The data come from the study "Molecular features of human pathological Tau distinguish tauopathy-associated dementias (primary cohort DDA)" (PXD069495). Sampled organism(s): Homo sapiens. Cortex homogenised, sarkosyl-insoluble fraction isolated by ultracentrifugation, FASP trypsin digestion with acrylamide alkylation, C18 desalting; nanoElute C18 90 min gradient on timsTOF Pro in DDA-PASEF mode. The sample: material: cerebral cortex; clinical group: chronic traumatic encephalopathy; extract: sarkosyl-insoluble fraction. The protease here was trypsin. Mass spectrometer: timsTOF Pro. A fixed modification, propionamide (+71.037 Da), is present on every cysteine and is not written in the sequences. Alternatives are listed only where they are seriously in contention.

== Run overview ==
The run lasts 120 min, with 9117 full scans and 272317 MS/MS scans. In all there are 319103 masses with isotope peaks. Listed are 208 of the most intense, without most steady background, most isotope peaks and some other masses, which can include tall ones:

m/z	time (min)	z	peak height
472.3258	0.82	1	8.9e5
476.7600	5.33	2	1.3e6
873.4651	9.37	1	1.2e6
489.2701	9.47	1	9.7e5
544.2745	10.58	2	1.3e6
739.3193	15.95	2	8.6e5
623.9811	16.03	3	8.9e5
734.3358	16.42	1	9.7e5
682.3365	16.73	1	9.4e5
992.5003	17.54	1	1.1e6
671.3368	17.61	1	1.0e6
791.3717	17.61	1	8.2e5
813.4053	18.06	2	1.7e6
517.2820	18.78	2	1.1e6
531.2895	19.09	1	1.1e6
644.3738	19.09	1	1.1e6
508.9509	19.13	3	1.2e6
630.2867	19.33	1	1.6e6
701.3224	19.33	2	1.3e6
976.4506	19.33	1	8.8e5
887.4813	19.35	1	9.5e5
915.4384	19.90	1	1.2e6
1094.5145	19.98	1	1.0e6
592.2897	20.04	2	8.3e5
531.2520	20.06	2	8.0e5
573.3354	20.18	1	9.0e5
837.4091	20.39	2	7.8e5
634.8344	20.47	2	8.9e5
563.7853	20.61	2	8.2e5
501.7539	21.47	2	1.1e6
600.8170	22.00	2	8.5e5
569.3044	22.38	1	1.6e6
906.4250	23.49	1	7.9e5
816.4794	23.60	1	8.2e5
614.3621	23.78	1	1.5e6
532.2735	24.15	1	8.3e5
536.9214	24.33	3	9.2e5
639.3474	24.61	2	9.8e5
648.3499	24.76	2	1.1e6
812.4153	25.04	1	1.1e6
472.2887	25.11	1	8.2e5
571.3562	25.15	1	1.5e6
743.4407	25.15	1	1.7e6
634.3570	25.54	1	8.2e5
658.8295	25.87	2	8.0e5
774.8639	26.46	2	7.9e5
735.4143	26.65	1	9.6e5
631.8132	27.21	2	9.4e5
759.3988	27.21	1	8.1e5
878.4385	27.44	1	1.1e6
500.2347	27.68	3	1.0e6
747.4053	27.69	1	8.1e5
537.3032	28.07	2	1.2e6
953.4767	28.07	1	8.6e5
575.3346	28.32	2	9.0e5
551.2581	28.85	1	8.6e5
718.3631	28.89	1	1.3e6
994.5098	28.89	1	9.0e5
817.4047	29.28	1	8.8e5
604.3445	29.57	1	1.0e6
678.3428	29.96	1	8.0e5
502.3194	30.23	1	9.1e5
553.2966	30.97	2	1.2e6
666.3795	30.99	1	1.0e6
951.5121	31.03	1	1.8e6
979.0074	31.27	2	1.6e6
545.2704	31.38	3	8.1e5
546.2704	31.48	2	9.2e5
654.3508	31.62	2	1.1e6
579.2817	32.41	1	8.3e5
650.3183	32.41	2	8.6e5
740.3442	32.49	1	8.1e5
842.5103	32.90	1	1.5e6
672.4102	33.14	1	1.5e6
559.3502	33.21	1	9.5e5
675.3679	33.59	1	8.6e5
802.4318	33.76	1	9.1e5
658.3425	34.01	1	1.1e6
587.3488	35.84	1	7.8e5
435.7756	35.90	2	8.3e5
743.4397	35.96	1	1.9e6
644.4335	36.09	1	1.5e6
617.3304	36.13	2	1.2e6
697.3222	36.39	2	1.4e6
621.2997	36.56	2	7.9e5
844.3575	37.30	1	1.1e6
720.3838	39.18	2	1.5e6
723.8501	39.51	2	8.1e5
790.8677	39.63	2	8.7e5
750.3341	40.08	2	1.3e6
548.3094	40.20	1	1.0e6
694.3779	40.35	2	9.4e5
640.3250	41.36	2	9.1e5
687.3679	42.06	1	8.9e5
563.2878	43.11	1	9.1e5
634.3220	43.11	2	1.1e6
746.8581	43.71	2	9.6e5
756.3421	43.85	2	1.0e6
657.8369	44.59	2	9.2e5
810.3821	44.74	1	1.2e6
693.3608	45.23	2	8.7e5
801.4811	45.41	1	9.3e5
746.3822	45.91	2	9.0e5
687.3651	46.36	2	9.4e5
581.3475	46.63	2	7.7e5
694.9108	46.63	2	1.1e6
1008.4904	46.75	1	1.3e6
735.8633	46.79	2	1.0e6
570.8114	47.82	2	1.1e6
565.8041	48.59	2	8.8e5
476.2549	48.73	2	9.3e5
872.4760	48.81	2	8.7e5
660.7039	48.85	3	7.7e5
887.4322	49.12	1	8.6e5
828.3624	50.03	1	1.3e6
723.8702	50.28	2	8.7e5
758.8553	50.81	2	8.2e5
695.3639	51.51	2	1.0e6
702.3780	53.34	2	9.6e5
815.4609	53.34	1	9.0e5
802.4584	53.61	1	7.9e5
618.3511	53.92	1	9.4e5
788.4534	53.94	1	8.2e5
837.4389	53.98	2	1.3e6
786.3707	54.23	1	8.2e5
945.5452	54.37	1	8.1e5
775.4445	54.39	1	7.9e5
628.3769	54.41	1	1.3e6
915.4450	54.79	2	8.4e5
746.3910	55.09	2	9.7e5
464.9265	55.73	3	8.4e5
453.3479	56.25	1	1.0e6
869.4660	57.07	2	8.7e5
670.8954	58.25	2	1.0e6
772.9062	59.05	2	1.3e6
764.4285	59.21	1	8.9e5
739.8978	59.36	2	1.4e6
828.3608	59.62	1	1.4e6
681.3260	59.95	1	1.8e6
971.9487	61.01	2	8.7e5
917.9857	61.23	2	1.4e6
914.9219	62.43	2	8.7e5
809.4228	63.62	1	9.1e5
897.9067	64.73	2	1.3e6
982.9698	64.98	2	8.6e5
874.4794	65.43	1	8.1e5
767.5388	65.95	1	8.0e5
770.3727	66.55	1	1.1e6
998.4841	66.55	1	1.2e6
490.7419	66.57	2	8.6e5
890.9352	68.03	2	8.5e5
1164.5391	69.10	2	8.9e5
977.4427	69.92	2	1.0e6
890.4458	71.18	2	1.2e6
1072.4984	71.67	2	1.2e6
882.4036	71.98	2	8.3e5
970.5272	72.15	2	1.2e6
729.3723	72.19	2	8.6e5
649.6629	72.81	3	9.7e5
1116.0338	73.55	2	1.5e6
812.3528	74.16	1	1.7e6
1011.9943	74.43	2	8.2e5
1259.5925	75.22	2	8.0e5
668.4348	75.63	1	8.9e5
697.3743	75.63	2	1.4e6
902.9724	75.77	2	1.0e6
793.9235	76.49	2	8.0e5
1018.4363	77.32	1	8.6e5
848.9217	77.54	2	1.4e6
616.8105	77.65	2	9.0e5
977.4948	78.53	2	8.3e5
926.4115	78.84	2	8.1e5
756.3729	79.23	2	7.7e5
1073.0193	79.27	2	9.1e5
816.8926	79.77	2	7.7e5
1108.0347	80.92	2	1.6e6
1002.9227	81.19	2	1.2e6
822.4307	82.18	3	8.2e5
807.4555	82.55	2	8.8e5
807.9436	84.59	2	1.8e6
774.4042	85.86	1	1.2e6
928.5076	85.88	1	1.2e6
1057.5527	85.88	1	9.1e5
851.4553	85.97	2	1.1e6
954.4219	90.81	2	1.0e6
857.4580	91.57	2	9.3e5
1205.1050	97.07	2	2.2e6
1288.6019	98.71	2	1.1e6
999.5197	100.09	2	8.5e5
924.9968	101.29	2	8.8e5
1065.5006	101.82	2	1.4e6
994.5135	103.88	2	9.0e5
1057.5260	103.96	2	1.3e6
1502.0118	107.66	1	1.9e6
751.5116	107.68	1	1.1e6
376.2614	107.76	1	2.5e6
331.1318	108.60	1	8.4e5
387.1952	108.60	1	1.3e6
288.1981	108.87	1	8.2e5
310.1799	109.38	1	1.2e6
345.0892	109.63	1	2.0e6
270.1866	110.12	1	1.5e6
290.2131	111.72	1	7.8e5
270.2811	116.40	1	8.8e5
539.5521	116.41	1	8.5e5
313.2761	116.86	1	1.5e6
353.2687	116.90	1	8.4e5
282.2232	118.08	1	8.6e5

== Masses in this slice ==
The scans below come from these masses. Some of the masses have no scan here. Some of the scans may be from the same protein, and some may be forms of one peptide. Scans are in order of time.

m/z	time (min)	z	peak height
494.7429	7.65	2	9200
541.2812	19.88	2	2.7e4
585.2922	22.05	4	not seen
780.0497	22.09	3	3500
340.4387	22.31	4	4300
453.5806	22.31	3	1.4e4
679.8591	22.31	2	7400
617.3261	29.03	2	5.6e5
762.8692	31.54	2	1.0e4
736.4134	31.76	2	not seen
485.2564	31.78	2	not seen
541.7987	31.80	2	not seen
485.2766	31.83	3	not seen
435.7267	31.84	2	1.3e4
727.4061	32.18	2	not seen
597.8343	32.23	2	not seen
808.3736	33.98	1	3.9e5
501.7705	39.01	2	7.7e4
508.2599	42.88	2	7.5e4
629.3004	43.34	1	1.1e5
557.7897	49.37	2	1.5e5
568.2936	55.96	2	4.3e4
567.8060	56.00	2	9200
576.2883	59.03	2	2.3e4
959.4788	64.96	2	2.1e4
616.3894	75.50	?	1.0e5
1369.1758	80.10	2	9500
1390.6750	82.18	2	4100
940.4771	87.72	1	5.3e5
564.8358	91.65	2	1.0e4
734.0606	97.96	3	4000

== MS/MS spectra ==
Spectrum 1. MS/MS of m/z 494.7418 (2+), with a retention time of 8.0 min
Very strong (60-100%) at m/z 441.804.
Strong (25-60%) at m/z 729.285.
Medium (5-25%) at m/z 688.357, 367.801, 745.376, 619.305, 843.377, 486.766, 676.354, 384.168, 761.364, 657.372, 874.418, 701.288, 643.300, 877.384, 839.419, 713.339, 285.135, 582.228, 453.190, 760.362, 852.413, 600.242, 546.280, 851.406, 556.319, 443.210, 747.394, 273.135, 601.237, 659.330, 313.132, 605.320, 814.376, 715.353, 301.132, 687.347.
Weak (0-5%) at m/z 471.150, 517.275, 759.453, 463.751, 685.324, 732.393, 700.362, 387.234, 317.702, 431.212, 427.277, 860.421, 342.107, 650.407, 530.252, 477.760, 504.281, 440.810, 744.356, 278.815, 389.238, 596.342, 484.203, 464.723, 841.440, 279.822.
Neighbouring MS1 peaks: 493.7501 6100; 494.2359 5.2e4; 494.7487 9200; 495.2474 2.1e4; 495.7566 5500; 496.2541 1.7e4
Ion assignments: y4 (546.280) | y6 (688.357) | y7 (851.406) | b2 (301.132) | b4 (443.210) | b7 (814.376) | a2 (273.135)
First choice: HYAAWQGR
Confidence in the match: 40%
Not ruled out: none close
Protein: Caskin-1 (CASKIN1, Q8WXD9) (or a close relative), if the peptide is right

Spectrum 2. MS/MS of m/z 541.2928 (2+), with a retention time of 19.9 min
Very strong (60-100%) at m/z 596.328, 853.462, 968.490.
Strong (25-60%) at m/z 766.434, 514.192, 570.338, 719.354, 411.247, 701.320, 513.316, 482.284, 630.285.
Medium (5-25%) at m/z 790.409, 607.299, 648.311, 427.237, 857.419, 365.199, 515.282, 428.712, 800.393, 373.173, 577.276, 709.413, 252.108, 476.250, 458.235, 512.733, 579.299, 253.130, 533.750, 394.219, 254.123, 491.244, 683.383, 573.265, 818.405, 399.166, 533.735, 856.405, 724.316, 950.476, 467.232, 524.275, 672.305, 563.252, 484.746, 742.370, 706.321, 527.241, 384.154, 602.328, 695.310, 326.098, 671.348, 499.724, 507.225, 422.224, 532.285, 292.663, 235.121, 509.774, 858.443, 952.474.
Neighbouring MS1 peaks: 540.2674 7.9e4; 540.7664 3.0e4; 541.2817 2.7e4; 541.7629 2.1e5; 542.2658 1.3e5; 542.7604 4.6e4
Ion assignments: y3 (411.247) | y4 (482.284) | y5 (596.328) | y6 (709.413) | y7 (766.434) | y8 (853.462) | y8++ (427.237) | y9 (968.490) | y9++ (484.746) | b4 (373.173) | y3-NH3 (394.219) | y5-NH3 (579.299) | y9-H2O (950.476) | prec-H2O++ (532.285)
First choice: LDSGINAHVR
Confidence in the match: 99%
Not ruled out: none close
Protein: Caskin-1 (CASKIN1, Q8WXD9)

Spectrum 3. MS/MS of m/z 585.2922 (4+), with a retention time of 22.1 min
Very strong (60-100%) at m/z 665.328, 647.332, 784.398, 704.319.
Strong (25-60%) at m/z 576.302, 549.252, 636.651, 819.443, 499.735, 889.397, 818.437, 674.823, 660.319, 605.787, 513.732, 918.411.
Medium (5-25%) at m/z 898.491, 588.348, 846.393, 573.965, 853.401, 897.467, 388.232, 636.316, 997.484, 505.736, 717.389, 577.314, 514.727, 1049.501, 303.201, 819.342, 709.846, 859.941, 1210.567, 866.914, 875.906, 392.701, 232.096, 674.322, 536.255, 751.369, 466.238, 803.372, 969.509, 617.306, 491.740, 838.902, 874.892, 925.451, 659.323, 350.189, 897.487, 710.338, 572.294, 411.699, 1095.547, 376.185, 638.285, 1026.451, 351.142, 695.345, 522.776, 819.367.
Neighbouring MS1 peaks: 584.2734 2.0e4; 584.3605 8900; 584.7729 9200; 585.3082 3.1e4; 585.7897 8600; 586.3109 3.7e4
Ion assignments: y3 (303.201) | y6 (576.302) | y7 (647.332) | y8 (784.398) | y8++ (392.701) | y9 (897.487) | y19++ (859.941) | y20++ (925.451) | y20+++ (617.306) | y21+++ (636.316) | y22++ (997.484) | y22+++ (665.328) | b3 (232.096) | b19++ (846.393) | y21+++ 13C (636.651)
First choice: SGSISGMAGGR(me)GSGGHALHAGSEGVK
Confidence in the match: 30%
Not ruled out: none close
Protein: Caskin-1 (CASKIN1, Q8WXD9), if the peptide is right

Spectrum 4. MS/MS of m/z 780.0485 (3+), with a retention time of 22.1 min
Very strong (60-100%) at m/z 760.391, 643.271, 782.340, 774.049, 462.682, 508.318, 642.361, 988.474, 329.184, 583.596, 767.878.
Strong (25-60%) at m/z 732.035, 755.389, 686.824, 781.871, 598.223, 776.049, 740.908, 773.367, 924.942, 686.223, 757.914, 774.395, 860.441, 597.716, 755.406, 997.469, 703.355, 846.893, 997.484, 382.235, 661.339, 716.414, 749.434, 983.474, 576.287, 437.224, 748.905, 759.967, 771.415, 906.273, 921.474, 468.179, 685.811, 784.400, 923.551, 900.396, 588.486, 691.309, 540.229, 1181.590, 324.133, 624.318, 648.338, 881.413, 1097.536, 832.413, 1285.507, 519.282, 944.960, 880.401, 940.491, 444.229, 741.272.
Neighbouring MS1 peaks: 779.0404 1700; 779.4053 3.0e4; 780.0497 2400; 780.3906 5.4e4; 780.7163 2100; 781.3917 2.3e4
Ion assignments: y5 (519.282) | y8 (784.400) | y22++ (997.484) | y24++ (1097.536) | y24+++ (732.035) | b8 (691.309) | b16++ (685.811) | y22-H2O++ (988.474) | b22-H2O++ (944.960) | prec-H2O+++ (774.049)
First choice: SGSISGMAGGR(me)GSGGHALHAGSEGVK
Confidence in the match: 30%
Not ruled out: none close
Protein: Caskin-1 (CASKIN1, Q8WXD9), if the peptide is right

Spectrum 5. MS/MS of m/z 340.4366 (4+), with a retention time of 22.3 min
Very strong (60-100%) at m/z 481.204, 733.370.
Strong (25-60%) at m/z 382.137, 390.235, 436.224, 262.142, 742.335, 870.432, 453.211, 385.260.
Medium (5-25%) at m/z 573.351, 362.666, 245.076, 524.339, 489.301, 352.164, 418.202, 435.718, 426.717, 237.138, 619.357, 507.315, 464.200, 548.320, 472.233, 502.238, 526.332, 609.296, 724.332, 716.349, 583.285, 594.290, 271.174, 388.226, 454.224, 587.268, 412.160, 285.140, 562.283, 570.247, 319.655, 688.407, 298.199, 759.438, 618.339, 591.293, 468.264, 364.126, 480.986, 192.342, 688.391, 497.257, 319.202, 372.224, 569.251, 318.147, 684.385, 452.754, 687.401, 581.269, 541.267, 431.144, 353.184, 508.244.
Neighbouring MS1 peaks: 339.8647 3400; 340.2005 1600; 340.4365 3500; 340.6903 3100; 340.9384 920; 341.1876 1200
Ion assignments: y2 (262.142) | y5 (618.339) | y6 (733.370) | b3 (390.235) | b4 (489.301) | b7 (870.432) | b7++ (435.718) | y6-NH3 (716.349) | b3-H2O (372.224) | b7-H2O++ (426.717) | DEVK internal (472.233)
First choice: IYIVHDEVKDK
Confidence in the match: 99%
Not ruled out: none close
Protein: Proteasome subunit alpha type-3 (PSMA3, P25788)

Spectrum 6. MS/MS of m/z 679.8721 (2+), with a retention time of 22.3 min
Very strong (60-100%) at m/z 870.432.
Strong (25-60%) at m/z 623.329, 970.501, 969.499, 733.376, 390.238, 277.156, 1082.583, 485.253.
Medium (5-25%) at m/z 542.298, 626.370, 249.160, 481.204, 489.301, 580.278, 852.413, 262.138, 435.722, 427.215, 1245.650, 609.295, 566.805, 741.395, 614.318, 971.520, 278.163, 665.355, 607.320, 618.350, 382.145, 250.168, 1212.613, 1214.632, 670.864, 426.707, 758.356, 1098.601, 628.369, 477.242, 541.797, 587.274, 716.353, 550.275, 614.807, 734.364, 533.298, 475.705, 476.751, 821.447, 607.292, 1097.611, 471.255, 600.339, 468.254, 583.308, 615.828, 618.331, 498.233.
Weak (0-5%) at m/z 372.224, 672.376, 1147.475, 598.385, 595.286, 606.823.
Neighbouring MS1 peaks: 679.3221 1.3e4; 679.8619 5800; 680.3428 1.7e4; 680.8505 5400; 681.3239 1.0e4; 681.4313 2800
Same neutral mass as scan 5, in a different charge state and at about the same time. The peaks in common include scan 5's b3, b4, b7, b7++, y2, y5 and y6.
Ion assignments: y2 (262.138) | y5 (618.350) | y6 (733.376) | y9 (1082.583) | y9++ (541.797) | y10 (1245.650) | y10++ (623.329) | b2 (277.156) | b3 (390.238) | b4 (489.301) | b5 (626.370) | b6 (741.395) | b7 (870.432) | b7++ (435.722) | b8 (969.499) | b8++ (485.253) | b9 (1097.611) | b10 (1212.613) | b10++ (606.823) | y5-H2O (600.339) | y6-NH3 (716.353) | y7-H2O++ (426.707) | y10-H2O++ (614.318) | y10-NH3++ (614.807) | b3-H2O (372.224) | b7-H2O (852.413) | a2 (249.160) | prec-H2O++ (670.864) | VHDE internal (481.204) | b8 13C (970.501)
First choice: IYIVHDEVKDK
Confidence in the match: 99%
Not ruled out: none close
Protein: Proteasome subunit alpha type-3 (PSMA3, P25788)

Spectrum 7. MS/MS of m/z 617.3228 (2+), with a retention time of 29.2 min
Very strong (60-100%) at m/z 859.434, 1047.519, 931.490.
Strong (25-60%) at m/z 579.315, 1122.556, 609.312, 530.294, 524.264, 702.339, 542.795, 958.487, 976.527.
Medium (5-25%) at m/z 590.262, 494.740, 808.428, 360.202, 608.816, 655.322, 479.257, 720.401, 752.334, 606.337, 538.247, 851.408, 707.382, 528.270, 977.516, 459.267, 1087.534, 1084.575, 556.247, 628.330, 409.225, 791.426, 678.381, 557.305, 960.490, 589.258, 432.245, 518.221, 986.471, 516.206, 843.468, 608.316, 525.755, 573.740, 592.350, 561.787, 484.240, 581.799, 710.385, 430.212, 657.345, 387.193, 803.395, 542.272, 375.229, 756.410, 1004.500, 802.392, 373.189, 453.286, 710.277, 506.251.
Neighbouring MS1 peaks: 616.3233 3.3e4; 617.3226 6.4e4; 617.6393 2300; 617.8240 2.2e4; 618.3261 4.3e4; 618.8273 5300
Ion assignments: y3 (375.229) | y4 (432.245) | y5 (579.315) | y6 (678.381) | y9 (931.490) | y10++ (530.294) | b5 (556.247) | b6 (655.322) | b7 (802.392) | b8++ (430.212) | b9 (958.487) | b10 (1087.534) | y8-NH3++ (409.225) | b5-H2O (538.247) | prec-H2O++ (608.316) | prec-NH3++ (608.816) | b7 13C (803.395)
First choice: CKD(-h2o)GVVFGVEK
Confidence in the match: 85%
Not ruled out: none close
Protein: Proteasome subunit alpha type-3 (PSMA3, P25788)

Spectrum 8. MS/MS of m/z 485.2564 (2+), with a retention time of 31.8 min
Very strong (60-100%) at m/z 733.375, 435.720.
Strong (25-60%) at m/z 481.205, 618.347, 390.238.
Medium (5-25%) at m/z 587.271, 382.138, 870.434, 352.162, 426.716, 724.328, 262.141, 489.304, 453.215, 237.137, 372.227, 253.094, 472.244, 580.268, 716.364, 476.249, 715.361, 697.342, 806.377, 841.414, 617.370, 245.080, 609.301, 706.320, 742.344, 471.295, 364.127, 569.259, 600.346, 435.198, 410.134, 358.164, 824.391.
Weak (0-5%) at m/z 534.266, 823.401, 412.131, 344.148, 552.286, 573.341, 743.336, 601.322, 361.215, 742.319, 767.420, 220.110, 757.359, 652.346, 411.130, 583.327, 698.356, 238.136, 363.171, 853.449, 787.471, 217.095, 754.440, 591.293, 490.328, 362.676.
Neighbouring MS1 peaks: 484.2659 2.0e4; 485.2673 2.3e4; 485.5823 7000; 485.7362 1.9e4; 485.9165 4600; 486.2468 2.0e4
Compared with scan 5, this peptide measures about 389.22 Da lighter. The peaks in common include scan 5's y2, y5 and y6. Moved by the same mass: scan 5's b7 to 481.205 (b4 here).
Ion assignments: y2 (262.141) | y3 (390.238) | y4 (489.304) | y5 (618.347) | y6 (733.375) | y7 (870.434) | y7++ (435.720) | b2 (237.137) | b3 (352.162) | b4 (481.205) | b5 (580.268) | b7 (823.401) | y3-H2O (372.227) | y4-H2O (471.295) | y5-NH3 (601.322) | y6-H2O (715.361) | y7-H2O++ (426.716) | b7-NH3 (806.377) | prec-H2O++ (476.249) | HD internal (253.094) | DEV internal (344.148) | HDE-H2O internal (364.127) | HDE internal (382.138) | DEVK internal (472.244)
First choice: VHDEVKDK
Confidence in the match: 99%
Not ruled out: none close
Protein: Proteasome subunit alpha type-3 (PSMA3, P25788)

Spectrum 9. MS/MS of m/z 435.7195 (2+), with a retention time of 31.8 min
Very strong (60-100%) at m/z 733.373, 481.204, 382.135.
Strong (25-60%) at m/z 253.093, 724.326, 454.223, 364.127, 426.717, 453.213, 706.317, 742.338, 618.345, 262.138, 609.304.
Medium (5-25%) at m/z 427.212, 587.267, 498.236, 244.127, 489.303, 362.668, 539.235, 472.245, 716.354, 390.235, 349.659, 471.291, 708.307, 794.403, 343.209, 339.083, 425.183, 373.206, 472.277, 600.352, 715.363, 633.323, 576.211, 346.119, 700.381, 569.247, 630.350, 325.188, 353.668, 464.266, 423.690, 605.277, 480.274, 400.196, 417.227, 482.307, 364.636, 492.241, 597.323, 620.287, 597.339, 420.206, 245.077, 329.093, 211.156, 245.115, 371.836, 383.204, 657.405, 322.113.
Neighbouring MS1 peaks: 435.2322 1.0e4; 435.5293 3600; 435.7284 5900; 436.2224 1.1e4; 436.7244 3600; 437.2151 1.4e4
Relative to scan 8, this peptide measures about 99.07 Da lighter. The peaks in common include that scan's y2, y3, y4, y5 and y6. Moved by the same mass: that scan's b3 to 253.093 (b2 here), b4 to 382.135 (b3 here), b5 to 481.204 (b4 here), b7 to 724.326 (b6 here).
Ion assignments: y2 (262.138) | y3 (390.235) | y4 (489.303) | y5 (618.345) | y6 (733.373) | b2 (253.093) | b3 (382.135) | b4 (481.204) | b5 (609.304) | b6 (724.326) | b6++ (362.668) | y2-H2O (244.127) | y2-NH3 (245.115) | y3-NH3 (373.206) | y4-H2O (471.291) | y4-NH3 (472.277) | y6-H2O (715.363) | b3-H2O (364.127) | b6-H2O (706.317) | prec-H2O++ (426.717) | DE internal (245.077)
First choice: HDEVKDK
Confidence in the match: 99%
Not ruled out: none close
Protein: Proteasome subunit alpha type-3 (PSMA3, P25788)

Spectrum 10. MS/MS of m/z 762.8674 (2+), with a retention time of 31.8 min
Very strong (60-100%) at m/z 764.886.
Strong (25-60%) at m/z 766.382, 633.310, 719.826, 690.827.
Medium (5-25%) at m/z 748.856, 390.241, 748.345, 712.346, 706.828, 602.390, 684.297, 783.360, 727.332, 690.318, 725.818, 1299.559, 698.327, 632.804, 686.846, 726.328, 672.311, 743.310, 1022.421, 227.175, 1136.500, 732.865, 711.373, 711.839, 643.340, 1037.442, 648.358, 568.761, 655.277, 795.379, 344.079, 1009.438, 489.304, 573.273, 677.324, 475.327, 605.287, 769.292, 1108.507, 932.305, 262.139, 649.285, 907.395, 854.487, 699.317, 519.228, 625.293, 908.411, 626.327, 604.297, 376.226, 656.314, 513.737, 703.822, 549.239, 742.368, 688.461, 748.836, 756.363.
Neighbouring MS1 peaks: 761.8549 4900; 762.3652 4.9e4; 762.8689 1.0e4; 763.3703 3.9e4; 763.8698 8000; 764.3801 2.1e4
Ion assignments: y2 (262.139) | y4 (489.304) | y8 (1022.421) | b2 (227.175) | b3 (390.241) | b5 (602.390) | b7 (907.395)
First choice: IIYIVHDEVKDK and an iron(III) ion in place of three protons (+52.911 Da), position not fixed by the fragments
Confidence in the match: 40%
Not ruled out: none close
Protein: Proteasome subunit alpha type-3 (PSMA3, P25788), if the peptide is right

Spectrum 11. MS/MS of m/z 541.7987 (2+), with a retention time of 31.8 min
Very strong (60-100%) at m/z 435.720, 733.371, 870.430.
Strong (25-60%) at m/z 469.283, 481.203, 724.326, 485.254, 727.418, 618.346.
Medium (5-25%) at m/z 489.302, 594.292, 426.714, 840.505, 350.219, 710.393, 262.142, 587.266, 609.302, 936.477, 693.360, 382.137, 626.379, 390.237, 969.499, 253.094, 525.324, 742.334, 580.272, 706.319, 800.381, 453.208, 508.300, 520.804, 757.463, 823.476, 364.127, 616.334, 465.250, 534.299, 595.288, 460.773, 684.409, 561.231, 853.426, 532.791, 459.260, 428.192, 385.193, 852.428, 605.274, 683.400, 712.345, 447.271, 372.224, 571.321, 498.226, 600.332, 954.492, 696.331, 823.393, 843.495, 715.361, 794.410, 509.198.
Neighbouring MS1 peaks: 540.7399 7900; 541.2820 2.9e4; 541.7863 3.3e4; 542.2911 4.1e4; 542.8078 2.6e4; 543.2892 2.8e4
Compared with scan 8, this peptide measures about 113.08 Da heavier. Shared peaks include scan 8's y2, y3, y4, y5, y6, y7 and y7++. Moved by the same mass: scan 8's b2 to 350.219 (b3 here), b3 to 465.250 (b4 here), b4 to 594.292 (b5 here), b5 to 693.360 (b6 here), b7 to 936.477 (b8 here).
Ion assignments: y2 (262.142) | y3 (390.237) | y4 (489.302) | y5 (618.346) | y6 (733.371) | y7 (870.430) | y7++ (435.720) | y8 (969.499) | y8++ (485.254) | b3 (350.219) | b4 (465.250) | b5 (594.292) | b6 (693.360) | b8 (936.477) | y3-H2O (372.224) | y5-H2O (600.332) | y6-H2O (715.361) | y7-H2O (852.428) | y7-H2O++ (426.714) | prec-H2O++ (532.791) | HD internal (253.094) | HDE-H2O internal (364.127) | HDE internal (382.137) | VHDE internal (481.203) | y7-H2O 13C (853.426)
First choice: IVHDEVKDK
Confidence in the match: 99%
Not ruled out: none close
Protein: Proteasome subunit alpha type-3 (PSMA3, P25788)

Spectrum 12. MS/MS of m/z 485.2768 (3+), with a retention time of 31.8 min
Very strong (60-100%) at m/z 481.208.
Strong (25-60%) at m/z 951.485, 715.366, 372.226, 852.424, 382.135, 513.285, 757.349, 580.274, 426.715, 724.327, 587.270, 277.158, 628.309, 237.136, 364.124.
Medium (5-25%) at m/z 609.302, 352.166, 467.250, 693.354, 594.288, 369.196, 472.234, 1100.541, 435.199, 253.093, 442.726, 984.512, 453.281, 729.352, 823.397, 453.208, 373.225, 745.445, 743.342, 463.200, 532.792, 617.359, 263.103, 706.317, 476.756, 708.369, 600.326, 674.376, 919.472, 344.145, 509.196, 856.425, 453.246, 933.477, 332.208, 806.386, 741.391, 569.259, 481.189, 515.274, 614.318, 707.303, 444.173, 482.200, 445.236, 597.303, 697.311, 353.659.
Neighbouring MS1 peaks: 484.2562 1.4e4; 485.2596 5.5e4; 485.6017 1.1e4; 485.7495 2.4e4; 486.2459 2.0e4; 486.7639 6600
Ion assignments: y3 (372.226) | y6 (715.366) | y7 (852.424) | y7++ (426.715) | y8 (951.485) | y9++ (532.792) | y10++ (614.318) | y4-H2O (453.281) | y8-H2O (933.477) | y8-H2O++ (467.250) | DEV internal (344.145) | HDE-H2O internal (364.124) | HDE internal (382.135) | VHDE internal (481.208) | YIVH internal (513.285)
First choice: IIYIVHDEVKD(-h2o)K
Confidence in the match: 75%
Not ruled out: none close
Protein: Proteasome subunit alpha type-3 (PSMA3, P25788), if the peptide is right

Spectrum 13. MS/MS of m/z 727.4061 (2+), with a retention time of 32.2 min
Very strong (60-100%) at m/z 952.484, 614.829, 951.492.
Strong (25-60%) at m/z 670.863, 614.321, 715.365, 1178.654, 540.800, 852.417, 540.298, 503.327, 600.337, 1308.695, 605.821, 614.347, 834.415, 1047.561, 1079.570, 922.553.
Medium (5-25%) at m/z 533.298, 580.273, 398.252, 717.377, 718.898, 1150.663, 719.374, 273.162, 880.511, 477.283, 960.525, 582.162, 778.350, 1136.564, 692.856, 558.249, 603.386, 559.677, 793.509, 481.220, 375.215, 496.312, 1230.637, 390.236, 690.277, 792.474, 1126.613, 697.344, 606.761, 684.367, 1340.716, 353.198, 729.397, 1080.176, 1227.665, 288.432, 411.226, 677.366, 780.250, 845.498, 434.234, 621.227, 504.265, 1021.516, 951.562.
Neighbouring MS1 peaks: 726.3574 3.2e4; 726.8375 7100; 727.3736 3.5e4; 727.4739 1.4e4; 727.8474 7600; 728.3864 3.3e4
Ion assignments: y5 (600.337) | y6 (715.365) | y7 (852.417) | y8 (951.492) | y10++ (614.321) | y11 (1340.716) | y11++ (670.863) | b3 (390.236) | b4 (503.327) | y6-H2O (697.344) | y7-H2O (834.415) | y9-NH3 (1047.561) | prec-NH3++ (718.898)
First choice: IIYIVHDEVKD(-h2o)K
Confidence in the match: 60%
Not ruled out: IIYIVHDE(-h2o)VKDK 20%
Protein: Proteasome subunit alpha type-3 (PSMA3, P25788), if the peptide is right

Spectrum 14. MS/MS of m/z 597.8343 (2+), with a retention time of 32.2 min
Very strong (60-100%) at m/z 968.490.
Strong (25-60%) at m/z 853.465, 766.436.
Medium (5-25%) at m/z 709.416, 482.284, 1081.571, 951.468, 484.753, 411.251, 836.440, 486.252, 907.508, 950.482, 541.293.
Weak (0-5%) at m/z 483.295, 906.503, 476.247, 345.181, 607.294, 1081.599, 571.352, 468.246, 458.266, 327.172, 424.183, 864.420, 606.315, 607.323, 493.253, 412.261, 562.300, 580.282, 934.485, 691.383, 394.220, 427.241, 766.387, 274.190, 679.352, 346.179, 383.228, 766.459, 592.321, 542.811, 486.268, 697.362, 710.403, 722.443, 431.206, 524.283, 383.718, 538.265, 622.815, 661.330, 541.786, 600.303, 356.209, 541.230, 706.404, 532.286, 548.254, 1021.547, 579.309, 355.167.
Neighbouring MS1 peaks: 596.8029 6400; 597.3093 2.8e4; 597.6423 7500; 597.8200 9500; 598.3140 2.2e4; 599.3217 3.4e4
Relative to scan 2, the neutral mass is about 113.08 Da heavier. Shared peaks include that scan's y3, y4, y6, y7, y8, y8++, y9 and y9++. Shifted by that mass: scan 2's b4 to 486.252 (b5 here).
Ion assignments: y2 (274.190) | y3 (411.251) | y4 (482.284) | y6 (709.416) | y7 (766.436) | y7++ (383.718) | y8 (853.465) | y8++ (427.241) | y9 (968.490) | y9++ (484.753) | y10 (1081.571) | y10++ (541.293) | b5 (486.252) | y3-NH3 (394.220) | y5-NH3 (579.309) | y8-NH3 (836.440) | y9-H2O (950.482) | y9-NH3 (951.468) | y10-H2O++ (532.286) | b5-H2O (468.246) | a5 (458.266)
First choice: LLDSGINAHVR
Confidence in the match: 99%
Not ruled out: none close
Protein: Caskin-1 (CASKIN1, Q8WXD9)

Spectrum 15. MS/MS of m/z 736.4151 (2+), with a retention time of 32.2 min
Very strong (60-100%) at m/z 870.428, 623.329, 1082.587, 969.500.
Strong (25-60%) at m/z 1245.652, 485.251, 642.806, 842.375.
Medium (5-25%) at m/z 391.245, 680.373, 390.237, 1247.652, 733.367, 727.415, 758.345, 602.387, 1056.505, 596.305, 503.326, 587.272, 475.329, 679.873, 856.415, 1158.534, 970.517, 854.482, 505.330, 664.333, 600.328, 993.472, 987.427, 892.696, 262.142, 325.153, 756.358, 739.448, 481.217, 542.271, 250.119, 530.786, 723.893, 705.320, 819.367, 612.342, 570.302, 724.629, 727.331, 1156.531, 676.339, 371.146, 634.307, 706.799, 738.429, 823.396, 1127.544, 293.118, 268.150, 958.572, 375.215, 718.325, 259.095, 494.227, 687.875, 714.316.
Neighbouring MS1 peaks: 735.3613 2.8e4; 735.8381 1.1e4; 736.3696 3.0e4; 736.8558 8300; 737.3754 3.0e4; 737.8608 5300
Compared with scan 6, this peptide measures about 113.09 Da heavier. Recurring here: scan 6's y2, y6, y10 and y10++. Moved by the same mass: scan 6's b2 to 390.237 (b3 here), b3 to 503.326 (b4 here), b4 to 602.387 (b5 here), b5 to 739.448 (b6 here), b6 to 854.482 (b7 here).
Ion assignments: y2 (262.142) | y6 (733.367) | y7 (870.428) | y8 (969.500) | y8++ (485.251) | y10 (1245.652) | y10++ (623.329) | y11++ (679.873) | b3 (390.237) | b4 (503.326) | b5 (602.387) | b6 (739.448) | b7 (854.482) | b9 (1082.587) | y5-H2O (600.328) | a4 (475.329) | prec-H2O++ (727.415) | y11++ 13C (680.373)
First choice: IIYIVHDEVKDK
Confidence in the match: 99%
Not ruled out: none close
Protein: Proteasome subunit alpha type-3 (PSMA3, P25788)

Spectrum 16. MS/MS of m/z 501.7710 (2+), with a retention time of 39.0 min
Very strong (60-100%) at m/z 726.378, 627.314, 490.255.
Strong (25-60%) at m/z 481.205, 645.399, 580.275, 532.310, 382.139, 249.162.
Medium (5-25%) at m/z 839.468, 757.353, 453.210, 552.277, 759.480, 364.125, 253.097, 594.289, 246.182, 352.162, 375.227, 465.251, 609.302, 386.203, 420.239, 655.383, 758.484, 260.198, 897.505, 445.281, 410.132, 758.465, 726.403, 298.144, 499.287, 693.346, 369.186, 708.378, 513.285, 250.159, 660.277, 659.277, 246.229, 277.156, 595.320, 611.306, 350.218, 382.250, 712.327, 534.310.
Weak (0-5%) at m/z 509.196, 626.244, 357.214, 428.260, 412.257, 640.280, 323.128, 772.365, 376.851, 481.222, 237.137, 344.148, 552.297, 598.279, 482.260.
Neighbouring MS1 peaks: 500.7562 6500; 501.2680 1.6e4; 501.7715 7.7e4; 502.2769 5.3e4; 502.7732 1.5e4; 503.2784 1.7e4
Ion assignments: y2 (246.182) | y3 (375.227) | y4 (490.255) | y5 (627.314) | y6 (726.378) | y7 (839.468) | y7++ (420.239) | b2 (277.156) | b4 (513.285) | b6 (757.353) | y3-H2O (357.214) | y5-H2O (609.302) | y6-H2O (708.378) | a2 (249.162) | VH internal (237.137) | HD internal (253.097) | DEV internal (344.148) | IVH internal (350.218) | VHD internal (352.162) | HDE-H2O internal (364.125) | HDE internal (382.139) | IVHD internal (465.251) | VHDE internal (481.205)
First choice: YIVHDEVK
Confidence in the match: 99%
Not ruled out: none close
Protein: Proteasome subunit alpha type-3 (PSMA3, P25788)

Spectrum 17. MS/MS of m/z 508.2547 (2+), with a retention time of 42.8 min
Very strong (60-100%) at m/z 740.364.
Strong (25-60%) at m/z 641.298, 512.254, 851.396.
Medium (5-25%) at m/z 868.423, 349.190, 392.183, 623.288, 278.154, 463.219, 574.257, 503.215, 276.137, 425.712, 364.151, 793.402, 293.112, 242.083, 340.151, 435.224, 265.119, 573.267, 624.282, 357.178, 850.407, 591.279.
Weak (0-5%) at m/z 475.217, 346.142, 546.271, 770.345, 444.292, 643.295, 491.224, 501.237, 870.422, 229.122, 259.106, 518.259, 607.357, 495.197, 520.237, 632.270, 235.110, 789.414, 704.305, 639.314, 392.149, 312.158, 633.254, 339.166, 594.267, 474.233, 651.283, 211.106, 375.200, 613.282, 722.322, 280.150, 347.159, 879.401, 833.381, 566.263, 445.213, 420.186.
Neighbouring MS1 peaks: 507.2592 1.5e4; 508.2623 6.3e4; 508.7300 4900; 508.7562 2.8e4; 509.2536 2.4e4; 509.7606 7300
Ion assignments: y2 (278.154) | y3 (349.190) | y4 (512.254) | y5 (641.298) | y6 (740.364) | y7 (868.423) | b2 (276.137) | b3 (375.200) | y5-H2O (623.288) | y7-H2O (850.407) | y7-NH3 (851.396) | y7-H2O++ (425.712) | b2-NH3 (259.106) | YA internal (235.110) | EY-CO internal (265.119) | EY internal (293.112) | QVE-H2O internal (339.166) | EYA-H2O internal (346.142) | QVE internal (357.178) | EYA internal (364.151) | VEY internal (392.183) | VEYA internal (463.219) | QVEY internal (520.237)
First choice: FQVEYAMK
Confidence in the match: 99%
Not ruled out: none close
Protein: Proteasome subunit alpha type-3 (PSMA3, P25788)

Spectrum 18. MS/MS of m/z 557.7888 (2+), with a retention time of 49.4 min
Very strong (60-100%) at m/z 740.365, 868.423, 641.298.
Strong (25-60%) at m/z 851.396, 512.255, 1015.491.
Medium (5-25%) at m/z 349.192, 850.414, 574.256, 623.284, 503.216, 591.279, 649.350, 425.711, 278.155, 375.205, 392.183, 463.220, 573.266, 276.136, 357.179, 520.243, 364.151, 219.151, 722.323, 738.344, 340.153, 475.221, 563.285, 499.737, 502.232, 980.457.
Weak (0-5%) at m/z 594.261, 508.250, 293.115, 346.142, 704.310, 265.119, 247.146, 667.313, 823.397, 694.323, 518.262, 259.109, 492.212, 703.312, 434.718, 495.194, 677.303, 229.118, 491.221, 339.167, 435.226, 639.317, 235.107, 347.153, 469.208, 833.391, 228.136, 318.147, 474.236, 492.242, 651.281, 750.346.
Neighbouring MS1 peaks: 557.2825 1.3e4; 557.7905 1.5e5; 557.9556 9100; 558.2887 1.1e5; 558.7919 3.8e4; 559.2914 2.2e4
Against scan 17, the neutral mass is about 99.07 Da heavier. The peaks in common include that scan's y2, y3, y4, y5, y6 and y7. Shifted by that mass: that scan's b2 to 375.205 (b3 here).
Ion assignments: y2 (278.155) | y3 (349.192) | y4 (512.255) | y5 (641.298) | y6 (740.365) | y7 (868.423) | y7++ (434.718) | y8 (1015.491) | y8++ (508.250) | b2 (247.146) | b3 (375.205) | y5-H2O (623.284) | y7-H2O (850.414) | y7-NH3 (851.396) | y7-H2O++ (425.711) | y8-NH3++ (499.737) | a2 (219.151) | QV internal (228.136) | VE internal (229.118) | YA internal (235.107) | EY-CO internal (265.119) | FQ internal (276.136) | EY internal (293.115) | QVE-H2O internal (339.167) | EYA-H2O internal (346.142) | QVE internal (357.179) | EYA internal (364.151) | VEY internal (392.183) | VEYA internal (463.220) | EYAM internal (495.194) | QVEY internal (520.243)
First choice: VFQVEYAMK
Confidence in the match: 99%
Not ruled out: none close
Protein: Proteasome subunit alpha type-3 (PSMA3, P25788)

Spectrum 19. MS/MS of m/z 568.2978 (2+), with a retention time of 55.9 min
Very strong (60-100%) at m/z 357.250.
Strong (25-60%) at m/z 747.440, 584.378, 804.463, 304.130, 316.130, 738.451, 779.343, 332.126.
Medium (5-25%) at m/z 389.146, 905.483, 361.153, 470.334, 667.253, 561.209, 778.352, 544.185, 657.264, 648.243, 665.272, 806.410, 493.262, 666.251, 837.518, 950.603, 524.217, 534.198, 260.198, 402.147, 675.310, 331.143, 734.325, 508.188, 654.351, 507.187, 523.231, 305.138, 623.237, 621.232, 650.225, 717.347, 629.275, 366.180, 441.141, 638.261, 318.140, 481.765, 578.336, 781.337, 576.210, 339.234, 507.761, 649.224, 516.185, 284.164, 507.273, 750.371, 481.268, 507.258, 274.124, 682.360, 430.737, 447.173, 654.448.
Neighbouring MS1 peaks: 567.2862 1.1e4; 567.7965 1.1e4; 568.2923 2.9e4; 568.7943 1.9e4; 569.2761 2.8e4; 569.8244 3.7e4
Ion assignments: y2 (260.198) | y3 (357.250) | y4 (470.334) | y5 (584.378) | y6 (747.440) | y7 (804.463) | b3 (332.126) | b4 (389.146) | b6 (666.251) | b7 (779.343) | b5-H2O (534.198) | b6-H2O (648.243) | b6-NH3 (649.224) | a3 (304.130) | a4 (361.153) | a6 (638.261)
First choice: SN(-nh3)FGYNIPLK
Confidence in the match: 70%
Not ruled out: none close
Protein: Proteasome subunit alpha type-3 (PSMA3, P25788), if the peptide is right

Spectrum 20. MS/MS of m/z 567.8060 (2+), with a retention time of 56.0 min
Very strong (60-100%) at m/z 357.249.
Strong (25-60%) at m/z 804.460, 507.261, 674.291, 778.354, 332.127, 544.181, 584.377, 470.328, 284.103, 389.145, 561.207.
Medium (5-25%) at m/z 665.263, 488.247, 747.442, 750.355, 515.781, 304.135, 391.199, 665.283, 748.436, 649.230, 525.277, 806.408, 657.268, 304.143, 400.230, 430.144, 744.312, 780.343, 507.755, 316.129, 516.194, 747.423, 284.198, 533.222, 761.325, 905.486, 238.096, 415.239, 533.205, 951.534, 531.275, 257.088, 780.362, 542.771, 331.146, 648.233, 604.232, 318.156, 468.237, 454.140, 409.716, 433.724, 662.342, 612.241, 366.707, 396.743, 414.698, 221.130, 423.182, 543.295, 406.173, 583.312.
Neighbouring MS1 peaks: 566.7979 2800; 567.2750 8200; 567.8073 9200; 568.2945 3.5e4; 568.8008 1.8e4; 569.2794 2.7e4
Ion assignments: y3 (357.249) | y4 (470.328) | y5 (584.377) | y6 (747.442) | y7 (804.460) | y8 (951.534) | b3 (331.146) | b6 (665.263) | b7 (778.354) | b5-H2O (533.222) | b6-NH3 (648.233) | b7-NH3 (761.325) | a7 (750.355) | YNI internal (391.199) | YNIP internal (488.247)
First choice: S(-h2o)NFGYNIPLK
Confidence in the match: 90%
Not ruled out: none close
Protein: Proteasome subunit alpha type-3 (PSMA3, P25788)

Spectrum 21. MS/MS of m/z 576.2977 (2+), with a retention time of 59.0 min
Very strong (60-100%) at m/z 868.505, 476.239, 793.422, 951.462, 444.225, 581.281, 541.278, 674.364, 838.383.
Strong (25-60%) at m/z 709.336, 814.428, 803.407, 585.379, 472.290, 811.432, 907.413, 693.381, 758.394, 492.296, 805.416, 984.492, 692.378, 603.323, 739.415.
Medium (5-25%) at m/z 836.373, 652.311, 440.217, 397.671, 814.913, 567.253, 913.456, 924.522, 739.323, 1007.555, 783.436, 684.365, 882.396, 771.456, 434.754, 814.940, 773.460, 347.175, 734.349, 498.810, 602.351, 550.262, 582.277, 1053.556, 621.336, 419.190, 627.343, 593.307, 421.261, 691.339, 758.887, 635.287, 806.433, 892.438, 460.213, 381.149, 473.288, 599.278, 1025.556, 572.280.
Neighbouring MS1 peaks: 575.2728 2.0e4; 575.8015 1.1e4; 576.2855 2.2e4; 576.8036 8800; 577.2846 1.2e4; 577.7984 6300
Ion assignments: y4 (444.225) | y5 (581.281) | y6 (709.336) | y7 (838.383) | y8 (951.462) | y8++ (476.239) | b7 (805.416) | b6-NH3 (691.339)
First choice: TVLEQHPDGR
Confidence in the match: 99%
Not ruled out: none close
Protein: Caskin-1 (CASKIN1, Q8WXD9) (or a close relative)

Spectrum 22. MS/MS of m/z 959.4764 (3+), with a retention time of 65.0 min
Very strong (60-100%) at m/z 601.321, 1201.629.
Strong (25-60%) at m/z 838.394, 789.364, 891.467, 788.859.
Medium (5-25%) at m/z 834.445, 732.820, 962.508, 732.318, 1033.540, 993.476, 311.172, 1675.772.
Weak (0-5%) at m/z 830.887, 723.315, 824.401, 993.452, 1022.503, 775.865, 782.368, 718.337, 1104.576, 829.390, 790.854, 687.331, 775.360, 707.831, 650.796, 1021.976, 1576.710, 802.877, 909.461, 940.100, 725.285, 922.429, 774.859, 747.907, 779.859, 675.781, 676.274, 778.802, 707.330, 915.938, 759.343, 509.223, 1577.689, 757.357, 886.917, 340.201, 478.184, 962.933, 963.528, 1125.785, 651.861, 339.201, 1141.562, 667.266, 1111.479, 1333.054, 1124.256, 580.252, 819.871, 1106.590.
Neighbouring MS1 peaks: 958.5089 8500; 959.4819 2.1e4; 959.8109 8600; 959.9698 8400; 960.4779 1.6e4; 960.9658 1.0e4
Ion assignments: y7 (834.445) | y8 (891.467) | y9 (962.508) | y10 (1033.540) | y11 (1104.576) | y12 (1201.629) | y12++ (601.321) | b12++ (675.781) | b13++ (732.318) | b14 (1576.710) | b14++ (788.859) | b15 (1675.772) | b15++ (838.394) | b16++ (886.917) | b17++ (922.429) | b19++ (993.476) | b20++ (1021.976) | b12-NH3++ (667.266) | b13-H2O++ (723.315) | b14-H2O++ (779.859) | b15-H2O++ (829.390) | PAAA internal (311.172) | VPAA internal (339.201) | b13++ 13C (732.820) | b14++ 13C (789.364)
First choice: YAASDSEPERDELLVPAAAGPYATVQR
Confidence in the match: 90%
Not ruled out: none close
Protein: Caskin-1 (CASKIN1, Q8WXD9)

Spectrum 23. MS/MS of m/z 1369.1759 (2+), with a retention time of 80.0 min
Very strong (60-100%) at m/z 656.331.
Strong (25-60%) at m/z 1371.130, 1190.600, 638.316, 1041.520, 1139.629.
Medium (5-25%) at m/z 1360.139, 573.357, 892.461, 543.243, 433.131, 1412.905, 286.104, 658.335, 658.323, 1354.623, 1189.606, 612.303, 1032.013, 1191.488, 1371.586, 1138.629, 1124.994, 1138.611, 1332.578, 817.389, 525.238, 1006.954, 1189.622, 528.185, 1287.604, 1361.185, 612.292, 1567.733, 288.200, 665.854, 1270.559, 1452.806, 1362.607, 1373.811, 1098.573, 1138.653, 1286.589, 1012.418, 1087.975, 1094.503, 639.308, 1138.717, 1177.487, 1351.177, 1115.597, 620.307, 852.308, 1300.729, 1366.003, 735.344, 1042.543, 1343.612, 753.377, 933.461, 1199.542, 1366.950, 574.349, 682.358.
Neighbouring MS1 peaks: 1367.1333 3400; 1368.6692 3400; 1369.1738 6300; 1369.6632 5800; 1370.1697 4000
Ion assignments: y8 (1042.543) | y9 (1139.629) | y20++ (1041.520) | b6 (543.243) | b7 (656.331) | b8 (753.377) | b13 (1199.542) | b14 (1286.589) | b15 (1343.612) | b6-H2O (525.238) | b7-H2O (638.316) | b12-H2O (1094.503) | prec-H2O++ (1360.139)
First choice: AGTEPSLPQGSSSSGPSAPPEEIWVLR(cit)
Confidence in the match: 25%
Not ruled out: AGTEPSLPQGSSSSGPSAPPEEIWVLR as its M+1 isotope 10%
Protein: Caskin-1 (CASKIN1, Q8WXD9), if the peptide is right

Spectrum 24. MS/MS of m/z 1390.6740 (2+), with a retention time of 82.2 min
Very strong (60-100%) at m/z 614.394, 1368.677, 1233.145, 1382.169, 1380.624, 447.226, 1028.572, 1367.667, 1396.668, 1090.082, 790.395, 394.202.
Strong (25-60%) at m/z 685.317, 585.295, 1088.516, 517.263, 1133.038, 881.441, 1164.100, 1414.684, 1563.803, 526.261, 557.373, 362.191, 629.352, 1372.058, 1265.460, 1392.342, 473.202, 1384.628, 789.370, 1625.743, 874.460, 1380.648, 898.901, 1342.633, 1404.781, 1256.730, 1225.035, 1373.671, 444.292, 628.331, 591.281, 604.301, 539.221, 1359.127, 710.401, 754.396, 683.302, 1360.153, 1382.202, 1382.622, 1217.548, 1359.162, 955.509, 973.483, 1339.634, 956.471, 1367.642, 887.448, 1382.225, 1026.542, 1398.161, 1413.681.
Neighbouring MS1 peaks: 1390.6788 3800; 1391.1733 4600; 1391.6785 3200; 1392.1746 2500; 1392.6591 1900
Ion assignments: y4 (444.292) | y5 (557.373) | y6 (614.394) | y9 (955.509) | y13 (1367.667) | y15 (1563.803) | b6 (517.263) | b7 (604.301) | b9 (789.370) | b11 (973.483) | b12 (1088.516) | b13 (1217.548) | b15 (1413.681) | b17 (1625.743) | b11-NH3 (956.471) | b15-NH3 (1396.668) | prec-NH3++ (1382.169) | y13 13C (1368.677)
First choice: SSSALASANLADEPVPDAEPEDGLLGVR
Confidence in the match: 90%
Not ruled out: none close
Protein: Caskin-1 (CASKIN1, Q8WXD9)

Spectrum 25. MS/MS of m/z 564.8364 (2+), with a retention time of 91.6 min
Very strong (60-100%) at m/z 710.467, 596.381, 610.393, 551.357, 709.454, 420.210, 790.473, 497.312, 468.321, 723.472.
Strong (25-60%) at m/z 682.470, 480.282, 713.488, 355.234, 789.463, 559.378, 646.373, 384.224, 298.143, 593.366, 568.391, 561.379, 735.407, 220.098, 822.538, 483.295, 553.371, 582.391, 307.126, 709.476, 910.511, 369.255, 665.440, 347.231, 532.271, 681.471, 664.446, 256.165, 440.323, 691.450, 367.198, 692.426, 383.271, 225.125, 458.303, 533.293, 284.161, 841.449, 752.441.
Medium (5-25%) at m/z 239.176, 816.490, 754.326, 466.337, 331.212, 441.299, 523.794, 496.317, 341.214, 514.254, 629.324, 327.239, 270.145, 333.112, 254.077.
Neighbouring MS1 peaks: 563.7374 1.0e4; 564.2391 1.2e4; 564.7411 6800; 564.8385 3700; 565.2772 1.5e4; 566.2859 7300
Ion assignments: y3 (307.126) | y4 (420.210) | y5 (533.293) | y6 (646.373) | b3 (256.165) | b4 (355.234) | b5 (483.295) | b6 (596.381) | b7 (709.454) | b8 (822.538) | b7-H2O (691.450) | b7-NH3 (692.426) | a4 (327.239) | GVVQ internal (384.224) | QLLL internal (468.321)
First choice: VGVVQLLLSSN
Confidence in the match: 99%
Not ruled out: none close
Protein: Caskin-1 (CASKIN1, Q8WXD9)

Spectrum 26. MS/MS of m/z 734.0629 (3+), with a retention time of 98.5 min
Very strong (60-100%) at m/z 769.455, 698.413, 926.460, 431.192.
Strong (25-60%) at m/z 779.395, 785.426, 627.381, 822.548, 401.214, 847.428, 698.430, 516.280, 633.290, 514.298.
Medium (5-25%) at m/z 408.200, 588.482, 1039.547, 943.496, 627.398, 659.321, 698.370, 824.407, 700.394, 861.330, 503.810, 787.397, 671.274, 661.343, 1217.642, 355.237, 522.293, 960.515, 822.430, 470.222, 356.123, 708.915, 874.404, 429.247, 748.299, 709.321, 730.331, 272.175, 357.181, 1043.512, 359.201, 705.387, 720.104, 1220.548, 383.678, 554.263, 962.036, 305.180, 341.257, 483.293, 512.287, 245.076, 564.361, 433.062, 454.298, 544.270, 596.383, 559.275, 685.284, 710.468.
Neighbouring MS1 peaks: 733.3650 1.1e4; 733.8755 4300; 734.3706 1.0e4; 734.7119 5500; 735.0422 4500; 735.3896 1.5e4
Compared with scan 25, the neutral mass is about 1071.51 Da heavier. The peaks in common include that scan's b4, b5, b6 and b8.
Ion assignments: y2 (272.175) | y3 (401.214) | y4 (514.298) | y5 (627.381) | y6 (698.413) | y7 (769.455) | y8 (943.496) | b4 (355.237) | b5 (483.293) | b6 (596.383) | b8 (822.548) | y8-NH3 (926.460) | VQLL internal (454.298)
First choice: VGVVQLLLSSNM(ox)CAALLEPR
Confidence in the match: 99%
Not ruled out: none close
Protein: Caskin-1 (CASKIN1, Q8WXD9)

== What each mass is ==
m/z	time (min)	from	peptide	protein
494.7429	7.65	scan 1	HYAAWQGR (only a guess)	CASKIN1 (or a close relative), if the peptide is right
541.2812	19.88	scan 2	LDSGINAHVR	CASKIN1
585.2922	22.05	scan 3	SGSISGMAGGR(me)GSGGHALHAGSEGVK (only a guess)	CASKIN1, if the peptide is right
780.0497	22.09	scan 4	SGSISGMAGGR(me)GSGGHALHAGSEGVK (only a guess)	CASKIN1, if the peptide is right
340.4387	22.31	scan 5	IYIVHDEVKDK	PSMA3
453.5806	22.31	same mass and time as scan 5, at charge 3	IYIVHDEVKDK	PSMA3
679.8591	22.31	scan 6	IYIVHDEVKDK	PSMA3
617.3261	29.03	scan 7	CKD(-h2o)GVVFGVEK	PSMA3
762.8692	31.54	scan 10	IIYIVHDEVKDK + an iron(III) ion in place of three protons (+52.911 Da) (site open) (only a guess)	PSMA3, if the peptide is right
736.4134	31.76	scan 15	IIYIVHDEVKDK	PSMA3
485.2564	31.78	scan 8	VHDEVKDK	PSMA3
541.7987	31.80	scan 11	IVHDEVKDK	PSMA3
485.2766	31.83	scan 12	IIYIVHDEVKD(-h2o)K (uncertain)	PSMA3, if the peptide is right
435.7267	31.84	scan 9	HDEVKDK	PSMA3
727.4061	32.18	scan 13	IIYIVHDEVKD(-h2o)K (uncertain)	PSMA3, if the peptide is right
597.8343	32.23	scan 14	LLDSGINAHVR	CASKIN1
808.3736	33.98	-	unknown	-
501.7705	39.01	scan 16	YIVHDEVK	PSMA3
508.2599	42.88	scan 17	FQVEYAMK	PSMA3
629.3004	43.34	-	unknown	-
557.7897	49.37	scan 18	VFQVEYAMK	PSMA3
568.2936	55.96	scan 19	SN(-nh3)FGYNIPLK (uncertain)	PSMA3, if the peptide is right
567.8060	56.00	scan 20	S(-h2o)NFGYNIPLK	PSMA3
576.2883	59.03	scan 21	TVLEQHPDGR	CASKIN1 (or a close relative)
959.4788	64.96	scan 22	YAASDSEPERDELLVPAAAGPYATVQR	CASKIN1
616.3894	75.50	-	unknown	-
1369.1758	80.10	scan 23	AGTEPSLPQGSSSSGPSAPPEEIWVLR(cit) (only a guess)	CASKIN1, if the peptide is right
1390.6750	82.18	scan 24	SSSALASANLADEPVPDAEPEDGLLGVR	CASKIN1
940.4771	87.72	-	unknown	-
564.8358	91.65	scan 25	VGVVQLLLSSN	CASKIN1
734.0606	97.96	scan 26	VGVVQLLLSSNM(ox)CAALLEPR	CASKIN1

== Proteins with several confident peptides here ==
- Scans 2, 14, 21, 22, 24, 25 and 26: 7 peptides of Caskin-1 (CASKIN1, Q8WXD9). These scans cover residues 161-180, 240-250, 310-319, 886-912 and 953-980 of its 1431 residues. 1 of the peptides could also come from a close relative. Scans 1, 3, 4 and 23 may belong here too.
- Scans 5, 6, 7, 8, 9, 11, 15, 16, 17, 18 and 20: 10 peptides of Proteasome subunit alpha type-3 (PSMA3, P25788). These scans cover residues 21-29, 42-52, 101-110 and 197-208 of its 255 residues. Scans 10, 12, 13 and 19 may belong here too.